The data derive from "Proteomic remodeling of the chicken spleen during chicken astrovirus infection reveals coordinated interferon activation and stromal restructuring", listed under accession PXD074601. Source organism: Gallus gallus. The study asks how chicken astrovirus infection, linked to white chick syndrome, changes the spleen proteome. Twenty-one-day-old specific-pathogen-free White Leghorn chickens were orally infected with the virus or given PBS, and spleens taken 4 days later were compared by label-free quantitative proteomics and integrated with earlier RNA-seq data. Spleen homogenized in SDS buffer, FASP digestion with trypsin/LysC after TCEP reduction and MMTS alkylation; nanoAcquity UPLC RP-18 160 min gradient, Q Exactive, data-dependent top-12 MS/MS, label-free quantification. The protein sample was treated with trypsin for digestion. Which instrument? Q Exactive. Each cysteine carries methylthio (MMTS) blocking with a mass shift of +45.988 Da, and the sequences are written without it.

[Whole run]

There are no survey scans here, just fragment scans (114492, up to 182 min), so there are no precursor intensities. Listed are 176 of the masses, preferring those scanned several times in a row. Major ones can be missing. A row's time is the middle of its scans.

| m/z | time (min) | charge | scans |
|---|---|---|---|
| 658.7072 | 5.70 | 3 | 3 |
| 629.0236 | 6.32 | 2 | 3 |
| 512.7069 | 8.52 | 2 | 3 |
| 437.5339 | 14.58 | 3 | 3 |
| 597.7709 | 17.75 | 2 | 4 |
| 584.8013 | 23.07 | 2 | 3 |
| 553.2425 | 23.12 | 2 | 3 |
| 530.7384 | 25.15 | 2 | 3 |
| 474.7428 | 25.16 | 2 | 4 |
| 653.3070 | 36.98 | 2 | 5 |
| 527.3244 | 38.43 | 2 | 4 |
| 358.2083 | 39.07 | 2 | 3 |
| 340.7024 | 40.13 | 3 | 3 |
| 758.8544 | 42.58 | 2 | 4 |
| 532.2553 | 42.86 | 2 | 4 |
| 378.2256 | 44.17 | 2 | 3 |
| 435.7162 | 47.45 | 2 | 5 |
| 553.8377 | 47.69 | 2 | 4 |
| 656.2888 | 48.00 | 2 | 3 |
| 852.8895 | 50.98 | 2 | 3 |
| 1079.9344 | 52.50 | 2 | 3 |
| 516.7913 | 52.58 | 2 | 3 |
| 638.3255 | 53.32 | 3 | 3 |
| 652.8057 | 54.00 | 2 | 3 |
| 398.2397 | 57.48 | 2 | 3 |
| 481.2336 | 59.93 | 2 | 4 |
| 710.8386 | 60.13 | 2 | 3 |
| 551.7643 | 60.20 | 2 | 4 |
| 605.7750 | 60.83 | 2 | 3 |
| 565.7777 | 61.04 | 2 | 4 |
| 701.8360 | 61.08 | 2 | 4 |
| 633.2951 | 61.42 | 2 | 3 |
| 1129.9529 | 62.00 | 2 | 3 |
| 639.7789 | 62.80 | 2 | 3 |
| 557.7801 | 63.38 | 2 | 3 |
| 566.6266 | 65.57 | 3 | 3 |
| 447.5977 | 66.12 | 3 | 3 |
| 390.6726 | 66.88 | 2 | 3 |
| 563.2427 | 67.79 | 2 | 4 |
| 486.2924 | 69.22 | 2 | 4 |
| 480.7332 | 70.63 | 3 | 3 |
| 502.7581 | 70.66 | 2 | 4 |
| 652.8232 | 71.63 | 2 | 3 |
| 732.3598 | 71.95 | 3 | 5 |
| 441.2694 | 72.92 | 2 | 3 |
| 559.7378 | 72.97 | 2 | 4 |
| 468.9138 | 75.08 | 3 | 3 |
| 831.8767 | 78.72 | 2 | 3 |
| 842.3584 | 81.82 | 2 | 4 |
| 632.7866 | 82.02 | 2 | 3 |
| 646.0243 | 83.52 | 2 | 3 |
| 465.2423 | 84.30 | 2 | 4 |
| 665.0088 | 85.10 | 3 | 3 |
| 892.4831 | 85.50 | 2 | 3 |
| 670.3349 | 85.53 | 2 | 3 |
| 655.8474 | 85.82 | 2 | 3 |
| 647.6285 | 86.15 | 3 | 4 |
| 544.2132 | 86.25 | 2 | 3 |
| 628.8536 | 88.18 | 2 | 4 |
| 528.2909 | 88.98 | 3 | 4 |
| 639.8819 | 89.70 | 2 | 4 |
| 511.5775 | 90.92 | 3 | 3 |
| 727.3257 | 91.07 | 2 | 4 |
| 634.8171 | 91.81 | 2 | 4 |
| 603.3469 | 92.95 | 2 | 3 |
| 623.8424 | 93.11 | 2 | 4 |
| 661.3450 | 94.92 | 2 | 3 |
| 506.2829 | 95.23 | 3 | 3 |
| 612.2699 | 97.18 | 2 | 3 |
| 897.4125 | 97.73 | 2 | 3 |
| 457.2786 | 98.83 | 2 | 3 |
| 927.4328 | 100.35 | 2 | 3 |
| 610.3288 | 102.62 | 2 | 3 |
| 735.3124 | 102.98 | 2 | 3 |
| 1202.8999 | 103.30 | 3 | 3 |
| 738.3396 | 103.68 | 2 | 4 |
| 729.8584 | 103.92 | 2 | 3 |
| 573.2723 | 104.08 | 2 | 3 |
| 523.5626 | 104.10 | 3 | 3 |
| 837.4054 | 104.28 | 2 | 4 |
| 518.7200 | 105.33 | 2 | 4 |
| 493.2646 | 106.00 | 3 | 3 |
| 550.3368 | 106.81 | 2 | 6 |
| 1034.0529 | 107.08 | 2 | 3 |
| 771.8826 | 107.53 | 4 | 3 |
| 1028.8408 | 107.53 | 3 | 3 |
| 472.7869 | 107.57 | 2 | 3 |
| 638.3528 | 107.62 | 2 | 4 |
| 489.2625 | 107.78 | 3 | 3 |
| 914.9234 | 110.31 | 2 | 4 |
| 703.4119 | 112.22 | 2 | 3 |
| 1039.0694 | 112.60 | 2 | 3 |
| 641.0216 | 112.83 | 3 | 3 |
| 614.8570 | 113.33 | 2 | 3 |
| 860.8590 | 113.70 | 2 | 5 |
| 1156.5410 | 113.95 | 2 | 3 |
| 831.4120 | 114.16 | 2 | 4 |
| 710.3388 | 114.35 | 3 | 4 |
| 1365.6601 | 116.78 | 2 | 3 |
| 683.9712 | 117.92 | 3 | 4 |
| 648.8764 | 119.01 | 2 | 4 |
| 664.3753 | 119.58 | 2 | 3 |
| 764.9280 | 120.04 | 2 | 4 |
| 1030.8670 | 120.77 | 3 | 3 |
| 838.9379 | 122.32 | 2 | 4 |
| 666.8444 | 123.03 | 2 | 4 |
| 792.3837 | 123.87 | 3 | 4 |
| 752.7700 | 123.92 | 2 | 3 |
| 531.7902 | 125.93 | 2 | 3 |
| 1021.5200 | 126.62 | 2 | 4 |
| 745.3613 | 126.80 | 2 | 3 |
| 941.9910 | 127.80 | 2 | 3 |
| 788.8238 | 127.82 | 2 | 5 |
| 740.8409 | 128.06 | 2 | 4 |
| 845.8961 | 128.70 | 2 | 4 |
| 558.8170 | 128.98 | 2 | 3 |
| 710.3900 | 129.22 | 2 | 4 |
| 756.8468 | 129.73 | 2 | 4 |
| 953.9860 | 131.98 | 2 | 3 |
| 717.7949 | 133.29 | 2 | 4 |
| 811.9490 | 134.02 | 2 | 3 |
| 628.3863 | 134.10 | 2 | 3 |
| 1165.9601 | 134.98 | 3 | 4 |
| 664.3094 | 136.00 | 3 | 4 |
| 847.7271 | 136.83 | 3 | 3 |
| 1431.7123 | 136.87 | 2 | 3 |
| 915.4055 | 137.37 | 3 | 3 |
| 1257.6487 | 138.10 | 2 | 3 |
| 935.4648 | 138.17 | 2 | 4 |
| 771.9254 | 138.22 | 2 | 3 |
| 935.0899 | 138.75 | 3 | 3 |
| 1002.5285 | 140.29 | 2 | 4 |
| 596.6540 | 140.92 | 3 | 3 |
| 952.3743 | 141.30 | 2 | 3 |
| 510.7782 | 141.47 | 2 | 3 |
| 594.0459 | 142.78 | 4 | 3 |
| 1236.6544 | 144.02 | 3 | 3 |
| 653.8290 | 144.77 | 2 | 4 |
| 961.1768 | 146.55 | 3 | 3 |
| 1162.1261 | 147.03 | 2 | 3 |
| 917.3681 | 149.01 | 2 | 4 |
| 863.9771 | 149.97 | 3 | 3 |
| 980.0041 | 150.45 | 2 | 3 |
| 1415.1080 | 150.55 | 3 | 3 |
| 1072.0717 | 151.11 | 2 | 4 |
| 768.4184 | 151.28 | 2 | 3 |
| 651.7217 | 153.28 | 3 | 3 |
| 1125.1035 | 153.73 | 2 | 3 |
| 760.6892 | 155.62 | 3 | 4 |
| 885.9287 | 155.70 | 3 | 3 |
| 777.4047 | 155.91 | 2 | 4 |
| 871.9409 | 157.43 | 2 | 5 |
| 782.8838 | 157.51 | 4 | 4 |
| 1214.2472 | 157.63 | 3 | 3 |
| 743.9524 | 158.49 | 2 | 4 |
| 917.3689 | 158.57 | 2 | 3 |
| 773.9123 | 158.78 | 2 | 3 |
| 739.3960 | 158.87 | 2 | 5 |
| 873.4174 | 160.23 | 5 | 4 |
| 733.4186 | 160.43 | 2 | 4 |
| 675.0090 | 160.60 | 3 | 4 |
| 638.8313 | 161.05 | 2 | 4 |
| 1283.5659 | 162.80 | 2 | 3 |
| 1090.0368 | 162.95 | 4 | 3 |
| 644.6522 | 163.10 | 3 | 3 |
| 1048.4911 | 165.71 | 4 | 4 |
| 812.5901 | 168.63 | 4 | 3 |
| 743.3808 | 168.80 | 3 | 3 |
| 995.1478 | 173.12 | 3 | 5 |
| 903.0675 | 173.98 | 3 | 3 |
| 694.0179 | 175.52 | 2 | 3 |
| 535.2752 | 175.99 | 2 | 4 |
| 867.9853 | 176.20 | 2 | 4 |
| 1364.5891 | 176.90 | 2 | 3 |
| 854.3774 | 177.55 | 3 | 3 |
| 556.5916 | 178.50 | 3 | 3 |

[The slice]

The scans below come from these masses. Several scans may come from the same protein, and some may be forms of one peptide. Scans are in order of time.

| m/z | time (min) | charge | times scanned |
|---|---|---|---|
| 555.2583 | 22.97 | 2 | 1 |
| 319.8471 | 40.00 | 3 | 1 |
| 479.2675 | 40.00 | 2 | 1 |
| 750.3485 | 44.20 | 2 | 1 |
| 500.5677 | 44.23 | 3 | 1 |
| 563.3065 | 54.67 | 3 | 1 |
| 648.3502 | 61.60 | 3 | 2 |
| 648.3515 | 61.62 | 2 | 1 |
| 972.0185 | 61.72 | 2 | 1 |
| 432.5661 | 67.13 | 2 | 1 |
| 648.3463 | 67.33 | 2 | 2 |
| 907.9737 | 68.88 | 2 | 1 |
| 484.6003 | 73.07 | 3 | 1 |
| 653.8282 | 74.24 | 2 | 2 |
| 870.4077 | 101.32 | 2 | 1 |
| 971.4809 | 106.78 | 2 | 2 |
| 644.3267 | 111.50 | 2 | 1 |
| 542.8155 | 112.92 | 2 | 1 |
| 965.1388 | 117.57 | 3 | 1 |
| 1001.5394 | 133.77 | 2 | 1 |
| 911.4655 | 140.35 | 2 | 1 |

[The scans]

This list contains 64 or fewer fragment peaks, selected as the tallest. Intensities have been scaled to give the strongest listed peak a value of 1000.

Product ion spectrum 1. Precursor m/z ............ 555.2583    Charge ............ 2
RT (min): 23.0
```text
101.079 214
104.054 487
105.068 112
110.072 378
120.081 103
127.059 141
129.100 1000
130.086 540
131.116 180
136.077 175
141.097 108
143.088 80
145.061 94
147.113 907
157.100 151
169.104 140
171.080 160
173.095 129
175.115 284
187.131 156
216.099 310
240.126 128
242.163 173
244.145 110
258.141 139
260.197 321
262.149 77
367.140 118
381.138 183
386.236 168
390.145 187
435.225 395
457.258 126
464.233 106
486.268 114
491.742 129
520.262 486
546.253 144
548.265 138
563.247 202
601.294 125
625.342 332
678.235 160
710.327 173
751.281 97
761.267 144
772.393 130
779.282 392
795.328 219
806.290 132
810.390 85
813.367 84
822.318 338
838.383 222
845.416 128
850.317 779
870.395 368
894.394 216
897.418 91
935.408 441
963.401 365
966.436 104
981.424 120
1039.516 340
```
First choice: CREENTALK (tentative)
Protein: COX assembly mitochondrial protein (CMC1, A0A8V0XAT9), if the peptide is right
Peaks accounted for: y1-17 (130.086), y1 (147.113), y2 (260.197), b6-18^2 (381.138), b6^2 (390.145), prec-18^2 (546.253), b5 (678.235), a6 (751.281), b6-18 (761.267), b6 (779.282), b7 (850.317), a8 (935.408), b8 (963.401)

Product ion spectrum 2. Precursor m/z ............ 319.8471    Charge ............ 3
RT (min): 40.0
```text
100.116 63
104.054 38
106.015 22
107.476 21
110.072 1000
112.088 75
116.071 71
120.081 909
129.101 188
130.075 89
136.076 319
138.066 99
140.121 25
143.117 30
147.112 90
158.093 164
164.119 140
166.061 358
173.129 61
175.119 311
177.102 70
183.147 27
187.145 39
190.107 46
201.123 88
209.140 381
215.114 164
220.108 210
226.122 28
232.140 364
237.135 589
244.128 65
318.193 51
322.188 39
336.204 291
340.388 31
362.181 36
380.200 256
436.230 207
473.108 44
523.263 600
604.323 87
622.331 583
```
First choice: VVHVSGFGR (firm)
Protein: Dihydrolipoyl dehydrogenase (RCJMB04_3f8, Q5ZM32)
Peaks accounted for: immonium H (110.072), immonium R-17 (112.088), immonium F (120.081), y1-17 (158.093), y1 (175.119), y3^2 (190.107), int(VH-28) (209.140), y2-17 (215.114), y2 (232.140), int(VH) (237.135), int(VSG) (244.128), b3-18 (318.193), b3 (336.204), y3-17 (362.181), y7^2 (380.200), y4 (436.230), y5 (523.263), y6-18 (604.323), y6 (622.331)

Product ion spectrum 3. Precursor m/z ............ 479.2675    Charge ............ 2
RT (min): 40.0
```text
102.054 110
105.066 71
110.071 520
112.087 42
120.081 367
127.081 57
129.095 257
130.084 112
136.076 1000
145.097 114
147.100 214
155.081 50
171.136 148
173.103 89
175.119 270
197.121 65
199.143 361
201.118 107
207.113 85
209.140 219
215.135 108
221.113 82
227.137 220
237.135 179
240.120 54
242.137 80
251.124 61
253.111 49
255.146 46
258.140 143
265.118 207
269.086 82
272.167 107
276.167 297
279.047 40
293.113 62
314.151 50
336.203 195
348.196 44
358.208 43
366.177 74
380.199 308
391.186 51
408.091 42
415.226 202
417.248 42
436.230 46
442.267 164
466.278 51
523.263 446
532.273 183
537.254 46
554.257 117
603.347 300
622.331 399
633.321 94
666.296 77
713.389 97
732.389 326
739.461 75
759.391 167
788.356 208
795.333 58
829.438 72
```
The same neutral mass as scan 2, in a different charge state and at about the same time. Shared peaks include scan 2's b3, y1, y4, y5, y6 and y7^2.
First choice: VVHVSGFGR (firm)
Protein: Dihydrolipoyl dehydrogenase (RCJMB04_3f8, Q5ZM32)
Peaks accounted for: immonium H (110.071), immonium R-17 (112.087), immonium F (120.081), y1 (175.119), b2 (199.143), b3 (336.203), y7^2 (380.199), y4 (436.230), y5 (523.263), y6 (622.331), y7 (759.391)

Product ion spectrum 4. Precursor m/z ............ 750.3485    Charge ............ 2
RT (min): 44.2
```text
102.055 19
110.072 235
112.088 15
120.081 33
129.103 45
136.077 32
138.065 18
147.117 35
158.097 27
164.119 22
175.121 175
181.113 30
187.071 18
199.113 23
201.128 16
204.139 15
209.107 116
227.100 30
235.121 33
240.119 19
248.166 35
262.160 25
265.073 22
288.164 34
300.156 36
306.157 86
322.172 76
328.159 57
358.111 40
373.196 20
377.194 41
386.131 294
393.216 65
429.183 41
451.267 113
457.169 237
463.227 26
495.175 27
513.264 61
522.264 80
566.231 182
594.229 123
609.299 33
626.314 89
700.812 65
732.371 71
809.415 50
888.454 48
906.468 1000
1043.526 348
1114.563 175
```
First choice: VCHAHPTVSEAFR (firm)
Protein: Dihydrolipoyl dehydrogenase (RCJMB04_3f8, Q5ZM32)
Peaks accounted for: immonium E (102.055), immonium H (110.072), immonium R-17 (112.088), immonium F (120.081), y1 (175.121), int(HP) (235.121), int(AHP) (306.157), b3 (386.131), b4 (457.169), y9-18^2 (513.264), y4 (522.264), a5 (566.231), b5 (594.229), y5 (609.299), y11^2 (626.314), y12^2 (700.812), y7 (809.415), y8-18 (888.454), y8 (906.468), y9 (1043.526), y10 (1114.563)

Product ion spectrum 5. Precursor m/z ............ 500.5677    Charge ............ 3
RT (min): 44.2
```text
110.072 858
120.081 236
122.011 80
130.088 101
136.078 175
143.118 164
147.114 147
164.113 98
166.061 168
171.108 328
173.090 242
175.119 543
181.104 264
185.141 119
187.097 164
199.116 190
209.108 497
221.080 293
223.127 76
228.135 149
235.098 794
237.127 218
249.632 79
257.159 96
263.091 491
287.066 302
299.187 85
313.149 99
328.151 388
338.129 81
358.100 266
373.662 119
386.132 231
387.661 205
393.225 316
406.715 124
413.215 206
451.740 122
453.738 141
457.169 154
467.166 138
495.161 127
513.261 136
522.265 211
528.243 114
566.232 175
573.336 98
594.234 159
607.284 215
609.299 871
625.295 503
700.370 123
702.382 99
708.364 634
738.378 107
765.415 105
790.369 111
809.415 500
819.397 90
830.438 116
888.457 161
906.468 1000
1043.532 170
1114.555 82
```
The same neutral mass as scan 4, at another charge and at about the same time. Shared peaks include scan 4's b5, y1, y4, y5, y7, y8, y9 and y10.
First choice: VCHAHPTVSEAFR (firm)
Protein: Dihydrolipoyl dehydrogenase (RCJMB04_3f8, Q5ZM32)
Peaks accounted for: immonium H (110.072), immonium F (120.081), y1 (175.119), a2 (221.080), int(CHA) (358.100), b3 (386.132), b7-18^2 (387.661), y3 (393.225), y8^2 (453.738), b4 (457.169), int(CHAH) (495.161), y9-18^2 (513.261), y4 (522.265), a5 (566.232), b5 (594.234), y5 (609.299), y6 (708.364), y7 (809.415), y8-18 (888.457), y8 (906.468), y9 (1043.532), y10 (1114.555)

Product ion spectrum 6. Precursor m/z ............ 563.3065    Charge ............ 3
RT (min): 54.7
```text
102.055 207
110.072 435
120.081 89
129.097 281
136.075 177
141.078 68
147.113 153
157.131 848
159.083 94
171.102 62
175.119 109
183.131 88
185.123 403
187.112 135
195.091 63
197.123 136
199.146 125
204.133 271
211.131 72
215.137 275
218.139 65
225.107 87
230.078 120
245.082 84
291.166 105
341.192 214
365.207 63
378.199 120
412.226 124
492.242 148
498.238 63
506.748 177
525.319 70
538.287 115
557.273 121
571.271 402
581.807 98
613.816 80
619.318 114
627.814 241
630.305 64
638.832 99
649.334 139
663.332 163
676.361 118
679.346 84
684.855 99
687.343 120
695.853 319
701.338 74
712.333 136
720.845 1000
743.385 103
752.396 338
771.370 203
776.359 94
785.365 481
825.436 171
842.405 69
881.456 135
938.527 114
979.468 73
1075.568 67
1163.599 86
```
First choice: ALLNNSHLYHLAHGK (firm)
Protein: Dihydrolipoyl dehydrogenase (RCJMB04_3f8, Q5ZM32)
Peaks accounted for: immonium H (110.072), immonium Y (136.075), y1 (147.113), a2 (157.131), y3^2 (171.102), y2 (204.133), y3 (341.192), y4 (412.226), y5 (525.319), y9^2 (538.287), y10^2 (581.807), y11-17^2 (630.305), b11^2 (638.832), y12-17^2 (687.343), y12^2 (695.853), y13-18^2 (743.385), y13^2 (752.396), y7 (825.436), y8 (938.527), y9 (1075.568), b10 (1163.599)
Apparently also in the isolation window: RQAQQERDELADEIANSSGK, 4+, precursor 562.03. Ions: y3 (291.166), y4 (378.199), y5 (492.242), y7 (676.361)

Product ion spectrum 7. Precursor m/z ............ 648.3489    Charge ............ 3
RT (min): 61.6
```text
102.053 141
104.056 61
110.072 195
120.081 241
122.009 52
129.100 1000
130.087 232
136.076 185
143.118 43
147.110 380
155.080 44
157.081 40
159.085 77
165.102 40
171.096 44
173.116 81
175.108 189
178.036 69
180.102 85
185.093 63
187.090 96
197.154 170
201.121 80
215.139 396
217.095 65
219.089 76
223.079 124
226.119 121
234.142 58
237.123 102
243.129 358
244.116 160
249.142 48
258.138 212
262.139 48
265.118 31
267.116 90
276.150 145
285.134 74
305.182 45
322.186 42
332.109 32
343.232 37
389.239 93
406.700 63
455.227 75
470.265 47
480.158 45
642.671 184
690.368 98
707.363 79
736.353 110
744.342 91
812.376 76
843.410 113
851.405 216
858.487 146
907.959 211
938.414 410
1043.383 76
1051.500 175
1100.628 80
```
First choice: KIEDEEVNKDQILLEK (good)
Protein: Septin (SEPTIN2, A0A8V1A0E1)
Peaks accounted for: y1-17 (130.087), y2 (276.150), a3 (343.232), y3 (389.239), prec-17^3 (642.671), b6 (744.342), b7 (843.410), y7 (858.487), y15^2 (907.959), y9 (1100.628)

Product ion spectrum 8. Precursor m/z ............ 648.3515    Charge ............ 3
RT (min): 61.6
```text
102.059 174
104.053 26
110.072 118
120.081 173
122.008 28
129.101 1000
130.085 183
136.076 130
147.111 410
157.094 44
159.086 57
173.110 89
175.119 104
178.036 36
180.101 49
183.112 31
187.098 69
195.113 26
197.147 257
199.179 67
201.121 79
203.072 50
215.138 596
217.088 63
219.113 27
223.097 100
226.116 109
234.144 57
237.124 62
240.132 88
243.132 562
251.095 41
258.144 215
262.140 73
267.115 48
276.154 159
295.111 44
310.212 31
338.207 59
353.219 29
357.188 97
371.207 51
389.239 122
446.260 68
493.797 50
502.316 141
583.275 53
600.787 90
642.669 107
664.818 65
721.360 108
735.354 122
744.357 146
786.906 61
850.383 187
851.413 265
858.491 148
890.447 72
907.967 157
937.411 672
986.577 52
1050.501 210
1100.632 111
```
The same precursor as scan 7 and at about the same time. The peaks in common include scan 7's y2, y3, y7, y9 and y15^2.
First choice: KIEDEEVNKDQILLEK (firm)
Protein: Septin (SEPTIN2, A0A8V1A0E1)
Peaks accounted for: y1-18 (129.101), y1-17 (130.085), y1 (147.111), y2-18 (258.144), y2 (276.154), b3-18 (353.219), y3 (389.239), y8^2 (493.797), y4 (502.316), b10^2 (600.787), prec-17^3 (642.669), b11^2 (664.818), b12^2 (721.360), y13^2 (786.906), y7 (858.491), b15-17^2 (890.447), y15^2 (907.967), y8 (986.577), y9 (1100.632)

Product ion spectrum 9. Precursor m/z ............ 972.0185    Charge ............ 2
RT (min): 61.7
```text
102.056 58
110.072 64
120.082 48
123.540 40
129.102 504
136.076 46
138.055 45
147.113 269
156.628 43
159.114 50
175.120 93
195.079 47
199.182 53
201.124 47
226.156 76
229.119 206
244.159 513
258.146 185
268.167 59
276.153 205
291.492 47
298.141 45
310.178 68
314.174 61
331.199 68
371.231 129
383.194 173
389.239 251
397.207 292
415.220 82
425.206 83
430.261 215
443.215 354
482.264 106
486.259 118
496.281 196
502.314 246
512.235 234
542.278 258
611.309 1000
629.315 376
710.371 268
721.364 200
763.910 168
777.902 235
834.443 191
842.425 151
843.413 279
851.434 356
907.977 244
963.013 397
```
The same neutral mass as scan 7, in a different charge state and at about the same time. Recurring here: that scan's b7, y2, y3 and y15^2.
First choice: KIEDEEVNKDQILLEK (firm)
Protein: Septin (SEPTIN2, A0A8V1A0E1)
Peaks accounted for: immonium E (102.056), y1-18 (129.102), y1 (147.113), y2-18 (258.146), y2 (276.153), b3 (371.231), y3 (389.239), b4 (486.259), b12^2 (721.364), b13^2 (777.902), b14^2 (834.443), y14-18^2 (842.425), b7 (843.413), y14^2 (851.434), y15^2 (907.977), prec-18^2 (963.013)

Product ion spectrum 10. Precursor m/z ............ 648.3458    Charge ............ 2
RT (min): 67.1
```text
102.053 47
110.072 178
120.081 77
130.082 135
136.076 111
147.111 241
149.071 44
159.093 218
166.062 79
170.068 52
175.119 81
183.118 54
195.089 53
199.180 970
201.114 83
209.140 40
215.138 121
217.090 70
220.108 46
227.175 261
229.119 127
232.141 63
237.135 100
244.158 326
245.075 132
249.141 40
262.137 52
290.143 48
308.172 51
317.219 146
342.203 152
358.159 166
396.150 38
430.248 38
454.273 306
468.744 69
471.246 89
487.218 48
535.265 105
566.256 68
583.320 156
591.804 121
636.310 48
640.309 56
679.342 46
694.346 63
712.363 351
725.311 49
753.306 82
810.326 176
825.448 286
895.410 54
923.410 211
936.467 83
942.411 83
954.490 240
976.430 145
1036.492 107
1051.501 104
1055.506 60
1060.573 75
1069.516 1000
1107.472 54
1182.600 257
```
First choice: ILDEIEEHGIK (firm)
Protein: Septin (SEPTIN2, A0A8V1A0E1)
Peaks accounted for: immonium H (110.072), y1 (147.111), int(HG) (195.089), a2 (199.180), b2 (227.175), int(LD) (229.119), int(DE) (245.075), int(HGI) (308.172), y3 (317.219), b3 (342.203), int(LDE) (358.159), int(EEH) (396.150), y4 (454.273), y8-18^2 (468.744), b4 (471.246), y9^2 (535.265), y5 (583.320), y10^2 (591.804), y6-18 (694.346), y6 (712.363), y7 (825.448), y8 (954.490), b9 (1036.492), y9-18 (1051.501), y9 (1069.516), y10 (1182.600)

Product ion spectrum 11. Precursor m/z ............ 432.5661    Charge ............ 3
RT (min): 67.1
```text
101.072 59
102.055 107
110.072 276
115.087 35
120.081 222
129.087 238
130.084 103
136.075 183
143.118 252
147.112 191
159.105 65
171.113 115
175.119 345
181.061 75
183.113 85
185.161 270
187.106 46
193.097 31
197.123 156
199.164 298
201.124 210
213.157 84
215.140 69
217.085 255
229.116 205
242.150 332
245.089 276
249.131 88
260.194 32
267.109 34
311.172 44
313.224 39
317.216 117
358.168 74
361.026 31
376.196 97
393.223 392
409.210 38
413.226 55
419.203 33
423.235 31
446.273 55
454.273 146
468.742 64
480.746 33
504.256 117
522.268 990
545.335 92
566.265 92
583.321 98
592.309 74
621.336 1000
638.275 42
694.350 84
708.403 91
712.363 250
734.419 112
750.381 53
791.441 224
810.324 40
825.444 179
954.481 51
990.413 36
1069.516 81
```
Same neutral mass as scan 10, in a different charge state and at about the same time. The peaks in common include that scan's y1, y3, y4, y5, y6, y7, y8 and y9.
First choice: ILDEIEEHGIK (firm)
Protein: Septin (SEPTIN2, A0A8V1A0E1)
Peaks accounted for: immonium E (102.055), immonium H (110.072), y1-17 (130.084), y1 (147.112), y2 (260.194), y3 (317.216), y7^2 (413.226), y4 (454.273), y8-18^2 (468.742), y5 (583.321), y6-18 (694.350), y6 (712.363), y7 (825.444), y8 (954.481), y9 (1069.516)

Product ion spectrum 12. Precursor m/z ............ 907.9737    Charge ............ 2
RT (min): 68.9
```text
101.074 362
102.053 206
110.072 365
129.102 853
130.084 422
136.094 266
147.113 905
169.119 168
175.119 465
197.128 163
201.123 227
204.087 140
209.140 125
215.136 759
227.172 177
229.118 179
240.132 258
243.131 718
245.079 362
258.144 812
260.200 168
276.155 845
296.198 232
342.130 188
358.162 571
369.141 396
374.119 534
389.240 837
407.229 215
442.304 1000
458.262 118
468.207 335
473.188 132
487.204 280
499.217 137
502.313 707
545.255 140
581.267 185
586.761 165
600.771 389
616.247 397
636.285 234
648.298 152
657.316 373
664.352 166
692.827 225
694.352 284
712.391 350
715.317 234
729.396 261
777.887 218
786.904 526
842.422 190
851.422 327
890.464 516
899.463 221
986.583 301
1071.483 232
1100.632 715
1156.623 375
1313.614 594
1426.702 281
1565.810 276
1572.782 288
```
Relative to scan 9, the neutral mass is about 128.09 Da lighter. Recurring here: that scan's y1, y2, y3 and y14^2. Shifted by that mass, divided by the ion's charge: scan 9's b4 to 358.162 (b3 here), b7 to 715.317 (b6 here), b12^2 to 657.316 (b11^2 here).
First choice: IEDEEVNKDQILLEK (firm)
Protein: Septin (SEPTIN2, A0A8V1A0E1)
Peaks accounted for: y1-18 (129.102), y1 (147.113), int(EV-28) (201.123), a2 (215.136), int(EV) (229.118), b2 (243.131), int(ED) (245.079), y2-18 (258.144), y2 (276.155), b3 (358.162), int(EDE) (374.119), y3 (389.240), int(DEEV) (473.188), b4 (487.204), b10^2 (600.771), b5 (616.247), b11^2 (657.316), b6 (715.317), y12^2 (729.396), y13^2 (786.904), y14-18^2 (842.422), y14^2 (851.422), prec-17^2 (899.463), y8 (986.583), y9 (1100.632), b11 (1313.614), b12 (1426.702)

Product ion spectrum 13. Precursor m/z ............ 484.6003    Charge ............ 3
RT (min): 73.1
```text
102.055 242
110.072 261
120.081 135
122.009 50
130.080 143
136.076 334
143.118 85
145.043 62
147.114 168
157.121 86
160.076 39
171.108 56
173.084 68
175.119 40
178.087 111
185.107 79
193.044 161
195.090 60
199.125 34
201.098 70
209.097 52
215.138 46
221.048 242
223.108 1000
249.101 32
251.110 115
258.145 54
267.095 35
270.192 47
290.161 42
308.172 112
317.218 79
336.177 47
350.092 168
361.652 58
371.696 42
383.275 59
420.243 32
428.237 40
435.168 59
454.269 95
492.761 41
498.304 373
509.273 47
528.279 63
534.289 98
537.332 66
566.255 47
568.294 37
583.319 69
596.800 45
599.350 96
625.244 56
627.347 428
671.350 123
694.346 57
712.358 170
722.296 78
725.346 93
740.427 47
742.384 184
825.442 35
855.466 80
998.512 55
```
Against scan 10, the neutral mass is about 156.10 Da heavier. Shared peaks include scan 10's y1, y3, y4, y5, y6 and y7. Shifted by that mass: scan 10's b2 to 383.275 (b3 here), b3 to 498.304 (b4 here), b4 to 627.347 (b5 here).
First choice: RILDEIEEHGIK (firm)
Protein: Septin (SEPTIN2, A0A8V1A0E1)
Peaks accounted for: immonium E (102.055), immonium H (110.072), y1 (147.114), b2 (270.192), int(HGI) (308.172), y3 (317.218), b3 (383.275), y4 (454.269), b4 (498.304), b9^2 (568.294), y5 (583.319), b10^2 (596.800), a5 (599.350), b5 (627.347), y6-18 (694.346), y6 (712.358), b6 (740.427), y7 (825.442), b8 (998.512)
Apparently also in the isolation window: SYCAEIAHNVSSK, 3+, precursor 485.55. Ions: y4 (420.243), y5 (534.289), y6 (671.350), y7 (742.384), y8 (855.466)

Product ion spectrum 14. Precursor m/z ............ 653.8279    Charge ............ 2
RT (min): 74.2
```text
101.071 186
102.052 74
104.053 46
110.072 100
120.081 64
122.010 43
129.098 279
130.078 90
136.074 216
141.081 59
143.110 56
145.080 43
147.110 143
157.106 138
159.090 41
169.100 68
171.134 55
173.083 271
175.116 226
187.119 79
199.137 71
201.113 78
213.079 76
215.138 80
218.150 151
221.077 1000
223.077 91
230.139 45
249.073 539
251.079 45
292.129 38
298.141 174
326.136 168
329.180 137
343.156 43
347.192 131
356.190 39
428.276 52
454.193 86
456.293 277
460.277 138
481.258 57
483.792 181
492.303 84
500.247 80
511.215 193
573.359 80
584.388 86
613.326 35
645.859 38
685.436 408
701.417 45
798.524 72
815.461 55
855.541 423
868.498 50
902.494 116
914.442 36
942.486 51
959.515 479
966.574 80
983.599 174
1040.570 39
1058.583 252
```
First choice: CVVGSNQLIEAK (firm)
Protein: Septin (SEPTIN2, A0A8V1A0E1)
Peaks accounted for: immonium Q (101.071), a1 (122.010), y2 (218.150), a2 (221.077), b2 (249.073), y3-18 (329.180), y3 (347.192), int(NQL) (356.190), y4 (460.277), y5 (573.359), y6 (701.417), y7 (815.461), y8 (902.494), y9-17 (942.486), y9 (959.515), y10-18 (1040.570), y10 (1058.583)

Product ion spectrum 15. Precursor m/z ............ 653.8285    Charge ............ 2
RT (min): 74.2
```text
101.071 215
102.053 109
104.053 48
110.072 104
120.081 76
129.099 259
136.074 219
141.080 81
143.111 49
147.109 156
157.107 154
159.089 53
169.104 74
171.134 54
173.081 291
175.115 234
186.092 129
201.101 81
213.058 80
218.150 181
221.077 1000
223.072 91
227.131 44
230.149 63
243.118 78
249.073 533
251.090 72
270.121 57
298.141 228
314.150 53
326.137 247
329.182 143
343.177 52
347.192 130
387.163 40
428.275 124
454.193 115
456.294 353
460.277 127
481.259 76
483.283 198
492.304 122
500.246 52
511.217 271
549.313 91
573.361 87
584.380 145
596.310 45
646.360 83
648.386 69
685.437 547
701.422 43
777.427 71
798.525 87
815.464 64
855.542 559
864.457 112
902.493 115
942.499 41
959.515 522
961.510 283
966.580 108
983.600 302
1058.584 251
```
The same precursor as scan 14 and at about the same time. The peaks in common include that scan's y3, y4, y5, y6, y7, y8, y9 and y10.
First choice: CVVGSNQLIEAK (firm)
Protein: Septin (SEPTIN2, A0A8V1A0E1)
Peaks accounted for: immonium Q (101.071), y2 (218.150), a2 (221.077), b2 (249.073), y3-18 (329.182), y3 (347.192), int(GSNQ) (387.163), y4 (460.277), y5 (573.361), y6 (701.422), y7 (815.464), y8 (902.493), y9-17 (942.499), y9 (959.515), y10 (1058.584)

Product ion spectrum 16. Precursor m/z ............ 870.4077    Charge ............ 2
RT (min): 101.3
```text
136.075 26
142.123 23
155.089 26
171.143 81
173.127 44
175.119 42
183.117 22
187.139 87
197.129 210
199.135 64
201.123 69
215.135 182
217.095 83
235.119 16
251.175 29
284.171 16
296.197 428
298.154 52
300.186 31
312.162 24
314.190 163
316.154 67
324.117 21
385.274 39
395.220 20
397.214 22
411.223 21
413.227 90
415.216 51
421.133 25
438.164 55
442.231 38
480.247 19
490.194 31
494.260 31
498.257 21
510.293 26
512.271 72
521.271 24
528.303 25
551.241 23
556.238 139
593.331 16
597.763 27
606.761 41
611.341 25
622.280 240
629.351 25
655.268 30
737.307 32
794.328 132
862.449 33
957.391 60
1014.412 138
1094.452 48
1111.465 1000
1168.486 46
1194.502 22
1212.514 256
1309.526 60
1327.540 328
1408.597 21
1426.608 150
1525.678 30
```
First choice: LTVVDTPGYGDAINCR (firm)
Protein: Septin (SEPTIN2, A0A8V1A0E1)
Peaks accounted for: immonium Y (136.075), int(TV-28) (173.127), y1 (175.119), b2-18 (197.129), int(TV) (201.123), b3-18 (296.197), y2 (324.117), int(TVVD) (415.216), y3-17 (421.133), int(PGYGD) (490.194), b5-18 (510.293), b5 (528.303), y4 (551.241), y10^2 (556.238), y11^2 (606.761), b6-18 (611.341), y5 (622.280), b6 (629.351), y12-18^2 (655.268), y6 (737.307), y7 (794.328), y8 (957.391), y9 (1014.412), y10 (1111.465), y11-18 (1194.502), y11 (1212.514), y12-18 (1309.526), y12 (1327.540), y13-18 (1408.597), y13 (1426.608), y14 (1525.678)

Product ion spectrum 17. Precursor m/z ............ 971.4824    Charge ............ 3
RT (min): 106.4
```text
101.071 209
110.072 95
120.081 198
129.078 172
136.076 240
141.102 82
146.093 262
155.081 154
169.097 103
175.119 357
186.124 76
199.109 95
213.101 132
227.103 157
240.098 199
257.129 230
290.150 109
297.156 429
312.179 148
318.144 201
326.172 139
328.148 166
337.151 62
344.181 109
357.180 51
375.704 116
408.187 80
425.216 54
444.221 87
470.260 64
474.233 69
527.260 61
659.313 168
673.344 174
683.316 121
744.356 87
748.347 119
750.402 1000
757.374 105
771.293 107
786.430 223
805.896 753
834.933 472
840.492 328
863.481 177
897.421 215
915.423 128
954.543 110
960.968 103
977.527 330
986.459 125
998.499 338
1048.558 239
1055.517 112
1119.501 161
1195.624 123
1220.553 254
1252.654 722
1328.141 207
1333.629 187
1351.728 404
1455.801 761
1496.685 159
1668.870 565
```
First choice: QQPAQFTNPETPGYVGFANLPNQVHR as its M+2 isotope (firm)
Protein: Septin (SEPTIN2, A0A8V1A0E1)
Peaks accounted for: a1 (101.071), immonium H (110.072), immonium F (120.081), immonium Y (136.076), int(PA-28) (141.102), int(PG) (155.081), int(PA) (169.097), y1 (175.119), int(TP) (199.109), int(PE) (227.103), b2-17 (240.098), b2 (257.129), int(QPA) (297.156), y2 (312.179), int(PGY) (318.144), int(PET) (328.148), b3-17 (337.151), y6^2 (375.704), b4-17 (408.187), b4 (425.216), int(PAQF) (444.221), int(PGYVG) (474.233), int(PAQFTN) (659.313), b6-17 (683.316), y6 (750.402), y15^2 (834.933), y7 (863.481), b8-18 (897.421), b8 (915.423), y8 (977.527), y18^2 (998.499), y9 (1048.558), y19^2 (1055.517), y10 (1195.624), y11 (1252.654), y12 (1351.728), y15 (1668.870)

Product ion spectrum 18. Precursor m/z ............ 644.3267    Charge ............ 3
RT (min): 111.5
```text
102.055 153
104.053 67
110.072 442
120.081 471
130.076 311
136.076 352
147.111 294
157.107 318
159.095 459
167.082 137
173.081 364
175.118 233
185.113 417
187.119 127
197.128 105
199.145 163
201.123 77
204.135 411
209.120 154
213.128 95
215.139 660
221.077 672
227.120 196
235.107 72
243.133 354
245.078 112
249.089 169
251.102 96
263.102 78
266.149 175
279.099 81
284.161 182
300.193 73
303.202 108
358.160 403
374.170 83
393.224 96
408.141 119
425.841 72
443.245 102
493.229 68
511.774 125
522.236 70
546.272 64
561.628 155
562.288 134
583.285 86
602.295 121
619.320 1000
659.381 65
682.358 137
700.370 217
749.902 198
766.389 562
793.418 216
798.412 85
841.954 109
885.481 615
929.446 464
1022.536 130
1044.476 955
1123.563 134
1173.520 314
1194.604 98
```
First choice: CVPSVIYTHPEVAWVGK (firm)
Protein: Dihydrolipoyl dehydrogenase (RCJMB04_3f8, Q5ZM32)
Peaks accounted for: immonium E (102.055), immonium H (110.072), immonium Y (136.076), y1 (147.111), y2 (204.135), a2 (221.077), int(VPS-18) (266.149), int(VPS) (284.161), int(SVI) (300.193), y3 (303.202), y8^2 (443.245), y9^2 (511.774), y10^2 (562.288), int(PEVAW) (583.285), y6 (659.381), int(PEVAWV) (682.358), y12^2 (700.370), y13^2 (749.902), y14^2 (793.418), y15^2 (841.954), y8 (885.481), y9 (1022.536)

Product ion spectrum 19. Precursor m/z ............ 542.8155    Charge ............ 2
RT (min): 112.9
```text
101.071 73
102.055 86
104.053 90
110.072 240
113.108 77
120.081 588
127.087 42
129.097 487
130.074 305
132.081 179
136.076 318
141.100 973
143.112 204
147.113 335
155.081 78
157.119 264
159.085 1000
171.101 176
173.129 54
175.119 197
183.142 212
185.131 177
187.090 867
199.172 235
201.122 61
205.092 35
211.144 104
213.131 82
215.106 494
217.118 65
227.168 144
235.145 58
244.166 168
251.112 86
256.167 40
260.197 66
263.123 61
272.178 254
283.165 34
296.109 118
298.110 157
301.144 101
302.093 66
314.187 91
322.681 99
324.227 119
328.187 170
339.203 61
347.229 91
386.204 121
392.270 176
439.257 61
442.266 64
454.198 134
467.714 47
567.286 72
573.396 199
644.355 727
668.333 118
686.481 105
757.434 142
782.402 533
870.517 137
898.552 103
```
First choice: DVLIPQIMR (good)
Protein: COX assembly mitochondrial protein (CMC1, A0A8V0XAT9)
Peaks accounted for: immonium Q (101.071), immonium M (104.053), y1 (175.119), b2 (215.106), y5^2 (322.681), b3 (328.187), y5 (644.355), y6 (757.434), y7 (870.517)

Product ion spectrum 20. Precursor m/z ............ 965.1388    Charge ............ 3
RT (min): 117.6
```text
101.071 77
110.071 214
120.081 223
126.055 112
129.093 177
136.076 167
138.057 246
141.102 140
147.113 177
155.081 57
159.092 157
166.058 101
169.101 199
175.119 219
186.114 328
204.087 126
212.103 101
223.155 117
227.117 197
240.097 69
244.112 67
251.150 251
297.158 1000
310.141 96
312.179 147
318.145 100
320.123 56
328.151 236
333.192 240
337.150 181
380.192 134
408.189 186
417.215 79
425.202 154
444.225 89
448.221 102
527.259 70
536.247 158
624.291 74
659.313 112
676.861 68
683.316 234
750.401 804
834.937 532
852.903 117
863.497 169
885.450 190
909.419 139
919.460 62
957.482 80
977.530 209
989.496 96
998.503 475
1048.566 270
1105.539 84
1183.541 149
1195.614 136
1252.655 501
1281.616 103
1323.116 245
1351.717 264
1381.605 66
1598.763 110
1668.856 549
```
First choice: (-17.03)-QQPAQFTNPETPGYVGFANLPNQVHR (firm)
Protein: Septin (SEPTIN2, A0A8V1A0E1)
Peaks accounted for: immonium Q (101.071), immonium H (110.071), immonium F (120.081), immonium Y (136.076), int(PG) (155.081), y1 (175.119), a2 (212.103), b2 (240.097), int(QPA) (297.158), int(PET-18) (310.141), y2 (312.179), int(PGY) (318.145), b3-17 (320.123), int(PET) (328.151), b3 (337.150), a4 (380.192), b4 (408.189), int(PGYV) (417.215), int(PETP) (425.202), int(PAQF) (444.225), int(AQFT) (448.221), b5 (536.247), int(PAQFTN) (659.313), b6 (683.316), y6 (750.401), y15^2 (834.937), y7 (863.497), y16^2 (885.450), y8 (977.530), y18-18^2 (989.496), y18^2 (998.503), y9 (1048.566), y10 (1195.614), y11 (1252.655), y12 (1351.717), y15 (1668.856)

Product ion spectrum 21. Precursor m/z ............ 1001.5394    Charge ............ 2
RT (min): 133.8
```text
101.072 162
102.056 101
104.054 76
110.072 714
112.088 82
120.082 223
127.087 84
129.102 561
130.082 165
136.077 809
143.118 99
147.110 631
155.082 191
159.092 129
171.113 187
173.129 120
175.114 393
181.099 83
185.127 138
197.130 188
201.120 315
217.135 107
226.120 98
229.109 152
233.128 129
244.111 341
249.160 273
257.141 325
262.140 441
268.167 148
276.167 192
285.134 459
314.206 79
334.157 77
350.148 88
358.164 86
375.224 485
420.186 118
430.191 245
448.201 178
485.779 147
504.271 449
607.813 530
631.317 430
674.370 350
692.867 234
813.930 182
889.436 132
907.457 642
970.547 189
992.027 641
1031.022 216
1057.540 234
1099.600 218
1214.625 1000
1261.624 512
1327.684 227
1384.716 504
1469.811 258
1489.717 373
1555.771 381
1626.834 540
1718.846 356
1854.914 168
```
First choice: RPFTANLGLEDIGIELDK as its M+1 isotope (firm)
Protein: Dihydrolipoyl dehydrogenase (RCJMB04_3f8, Q5ZM32)
Peaks accounted for: immonium E (102.056), immonium R-17 (112.088), immonium F (120.082), y1-18 (129.102), y1 (147.110), y2 (262.140), int(LED) (358.164), y3 (375.224), b9^2 (485.779), y4 (504.271), b11^2 (607.813), y6 (674.370), b13^2 (692.867), b15^2 (813.930), b9 (970.547), prec-18^2 (992.027), b10 (1099.600), b11 (1214.625), b12 (1327.684), b13 (1384.716), b15 (1626.834)

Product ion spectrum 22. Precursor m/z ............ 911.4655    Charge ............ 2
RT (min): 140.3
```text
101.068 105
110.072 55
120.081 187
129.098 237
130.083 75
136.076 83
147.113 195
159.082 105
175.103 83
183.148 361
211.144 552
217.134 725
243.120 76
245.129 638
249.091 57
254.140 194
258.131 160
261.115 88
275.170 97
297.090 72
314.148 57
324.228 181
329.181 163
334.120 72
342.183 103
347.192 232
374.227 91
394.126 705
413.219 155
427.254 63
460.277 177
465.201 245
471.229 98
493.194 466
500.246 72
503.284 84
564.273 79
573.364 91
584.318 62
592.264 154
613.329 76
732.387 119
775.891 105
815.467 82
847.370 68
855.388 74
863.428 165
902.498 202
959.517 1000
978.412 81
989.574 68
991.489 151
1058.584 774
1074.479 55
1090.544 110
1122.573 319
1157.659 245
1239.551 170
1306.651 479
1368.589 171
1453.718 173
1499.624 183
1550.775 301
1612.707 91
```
Against scan 15, the neutral mass is about 515.27 Da heavier. The peaks in common include scan 15's y3, y4, y5, y7, y8, y9 and y10.
First choice: ASIPFCVVGSNQLIEAK (firm)
Protein: Septin (SEPTIN2, A0A8V1A0E1)
Peaks accounted for: immonium F (120.081), y1 (147.113), y3-18 (329.181), y3 (347.192), int(PFC) (394.126), int(LIEA) (427.254), y4 (460.277), int(PFCV) (493.194), y5 (573.364), int(PFCVV) (592.264), y14^2 (775.891), y7 (815.467), b8 (863.428), y8 (902.498), y9 (959.517), y10 (1058.584), y11 (1157.659), y12 (1306.651), y13 (1453.718), y14 (1550.775)

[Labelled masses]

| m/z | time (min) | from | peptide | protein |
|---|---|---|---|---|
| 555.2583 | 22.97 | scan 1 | CREENTALK (uncertain) | CMC1, if the peptide is right |
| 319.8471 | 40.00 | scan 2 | VVHVSGFGR | Dihydrolipoyl dehydrogenase (Q5ZM32) |
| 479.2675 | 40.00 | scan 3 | VVHVSGFGR | Dihydrolipoyl dehydrogenase (Q5ZM32) |
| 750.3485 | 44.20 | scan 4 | VCHAHPTVSEAFR | Dihydrolipoyl dehydrogenase (Q5ZM32) |
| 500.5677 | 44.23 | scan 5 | VCHAHPTVSEAFR | Dihydrolipoyl dehydrogenase (Q5ZM32) |
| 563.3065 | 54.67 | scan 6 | ALLNNSHLYHLAHGK | Dihydrolipoyl dehydrogenase (Q5ZM32) |
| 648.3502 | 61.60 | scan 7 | KIEDEEVNKDQILLEK | SEPTIN2 |
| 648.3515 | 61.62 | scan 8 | KIEDEEVNKDQILLEK | SEPTIN2 |
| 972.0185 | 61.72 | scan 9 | KIEDEEVNKDQILLEK | SEPTIN2 |
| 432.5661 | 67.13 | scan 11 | ILDEIEEHGIK | SEPTIN2 |
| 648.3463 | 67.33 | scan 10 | ILDEIEEHGIK | SEPTIN2 |
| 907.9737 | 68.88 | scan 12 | IEDEEVNKDQILLEK | SEPTIN2 |
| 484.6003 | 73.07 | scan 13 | RILDEIEEHGIK | SEPTIN2 |
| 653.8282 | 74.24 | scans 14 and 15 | CVVGSNQLIEAK | SEPTIN2 |
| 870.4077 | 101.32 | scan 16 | LTVVDTPGYGDAINCR | SEPTIN2 |
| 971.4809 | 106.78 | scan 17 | QQPAQFTNPETPGYVGFANLPNQVHR as its M+2 isotope | SEPTIN2 |
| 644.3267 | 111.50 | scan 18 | CVPSVIYTHPEVAWVGK | Dihydrolipoyl dehydrogenase (Q5ZM32) |
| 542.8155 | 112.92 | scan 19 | DVLIPQIMR | CMC1 |
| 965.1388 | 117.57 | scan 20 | (-17.03)-QQPAQFTNPETPGYVGFANLPNQVHR | SEPTIN2 |
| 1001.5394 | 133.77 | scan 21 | RPFTANLGLEDIGIELDK as its M+1 isotope | Dihydrolipoyl dehydrogenase (Q5ZM32) |
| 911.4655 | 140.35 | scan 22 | ASIPFCVVGSNQLIEAK | SEPTIN2 |

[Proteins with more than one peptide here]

- Scans 2, 3, 4, 5, 6, 18 and 21: 5 peptides of Dihydrolipoyl dehydrogenase (RCJMB04_3f8, Q5ZM32). These scans cover residues 89-103, 146-154, 315-332, 387-403 and 482-494 of its 508 residues.
- Scans 7, 8, 9, 10, 11, 12, 13, 14, 15, 16, 17, 20 and 22: 8 peptides of Septin (SEPTIN2, A0A8V1A0E1). These scans cover residues 4-29, 97-112, 198-209, 233-249 and 310-325 of its 374 residues.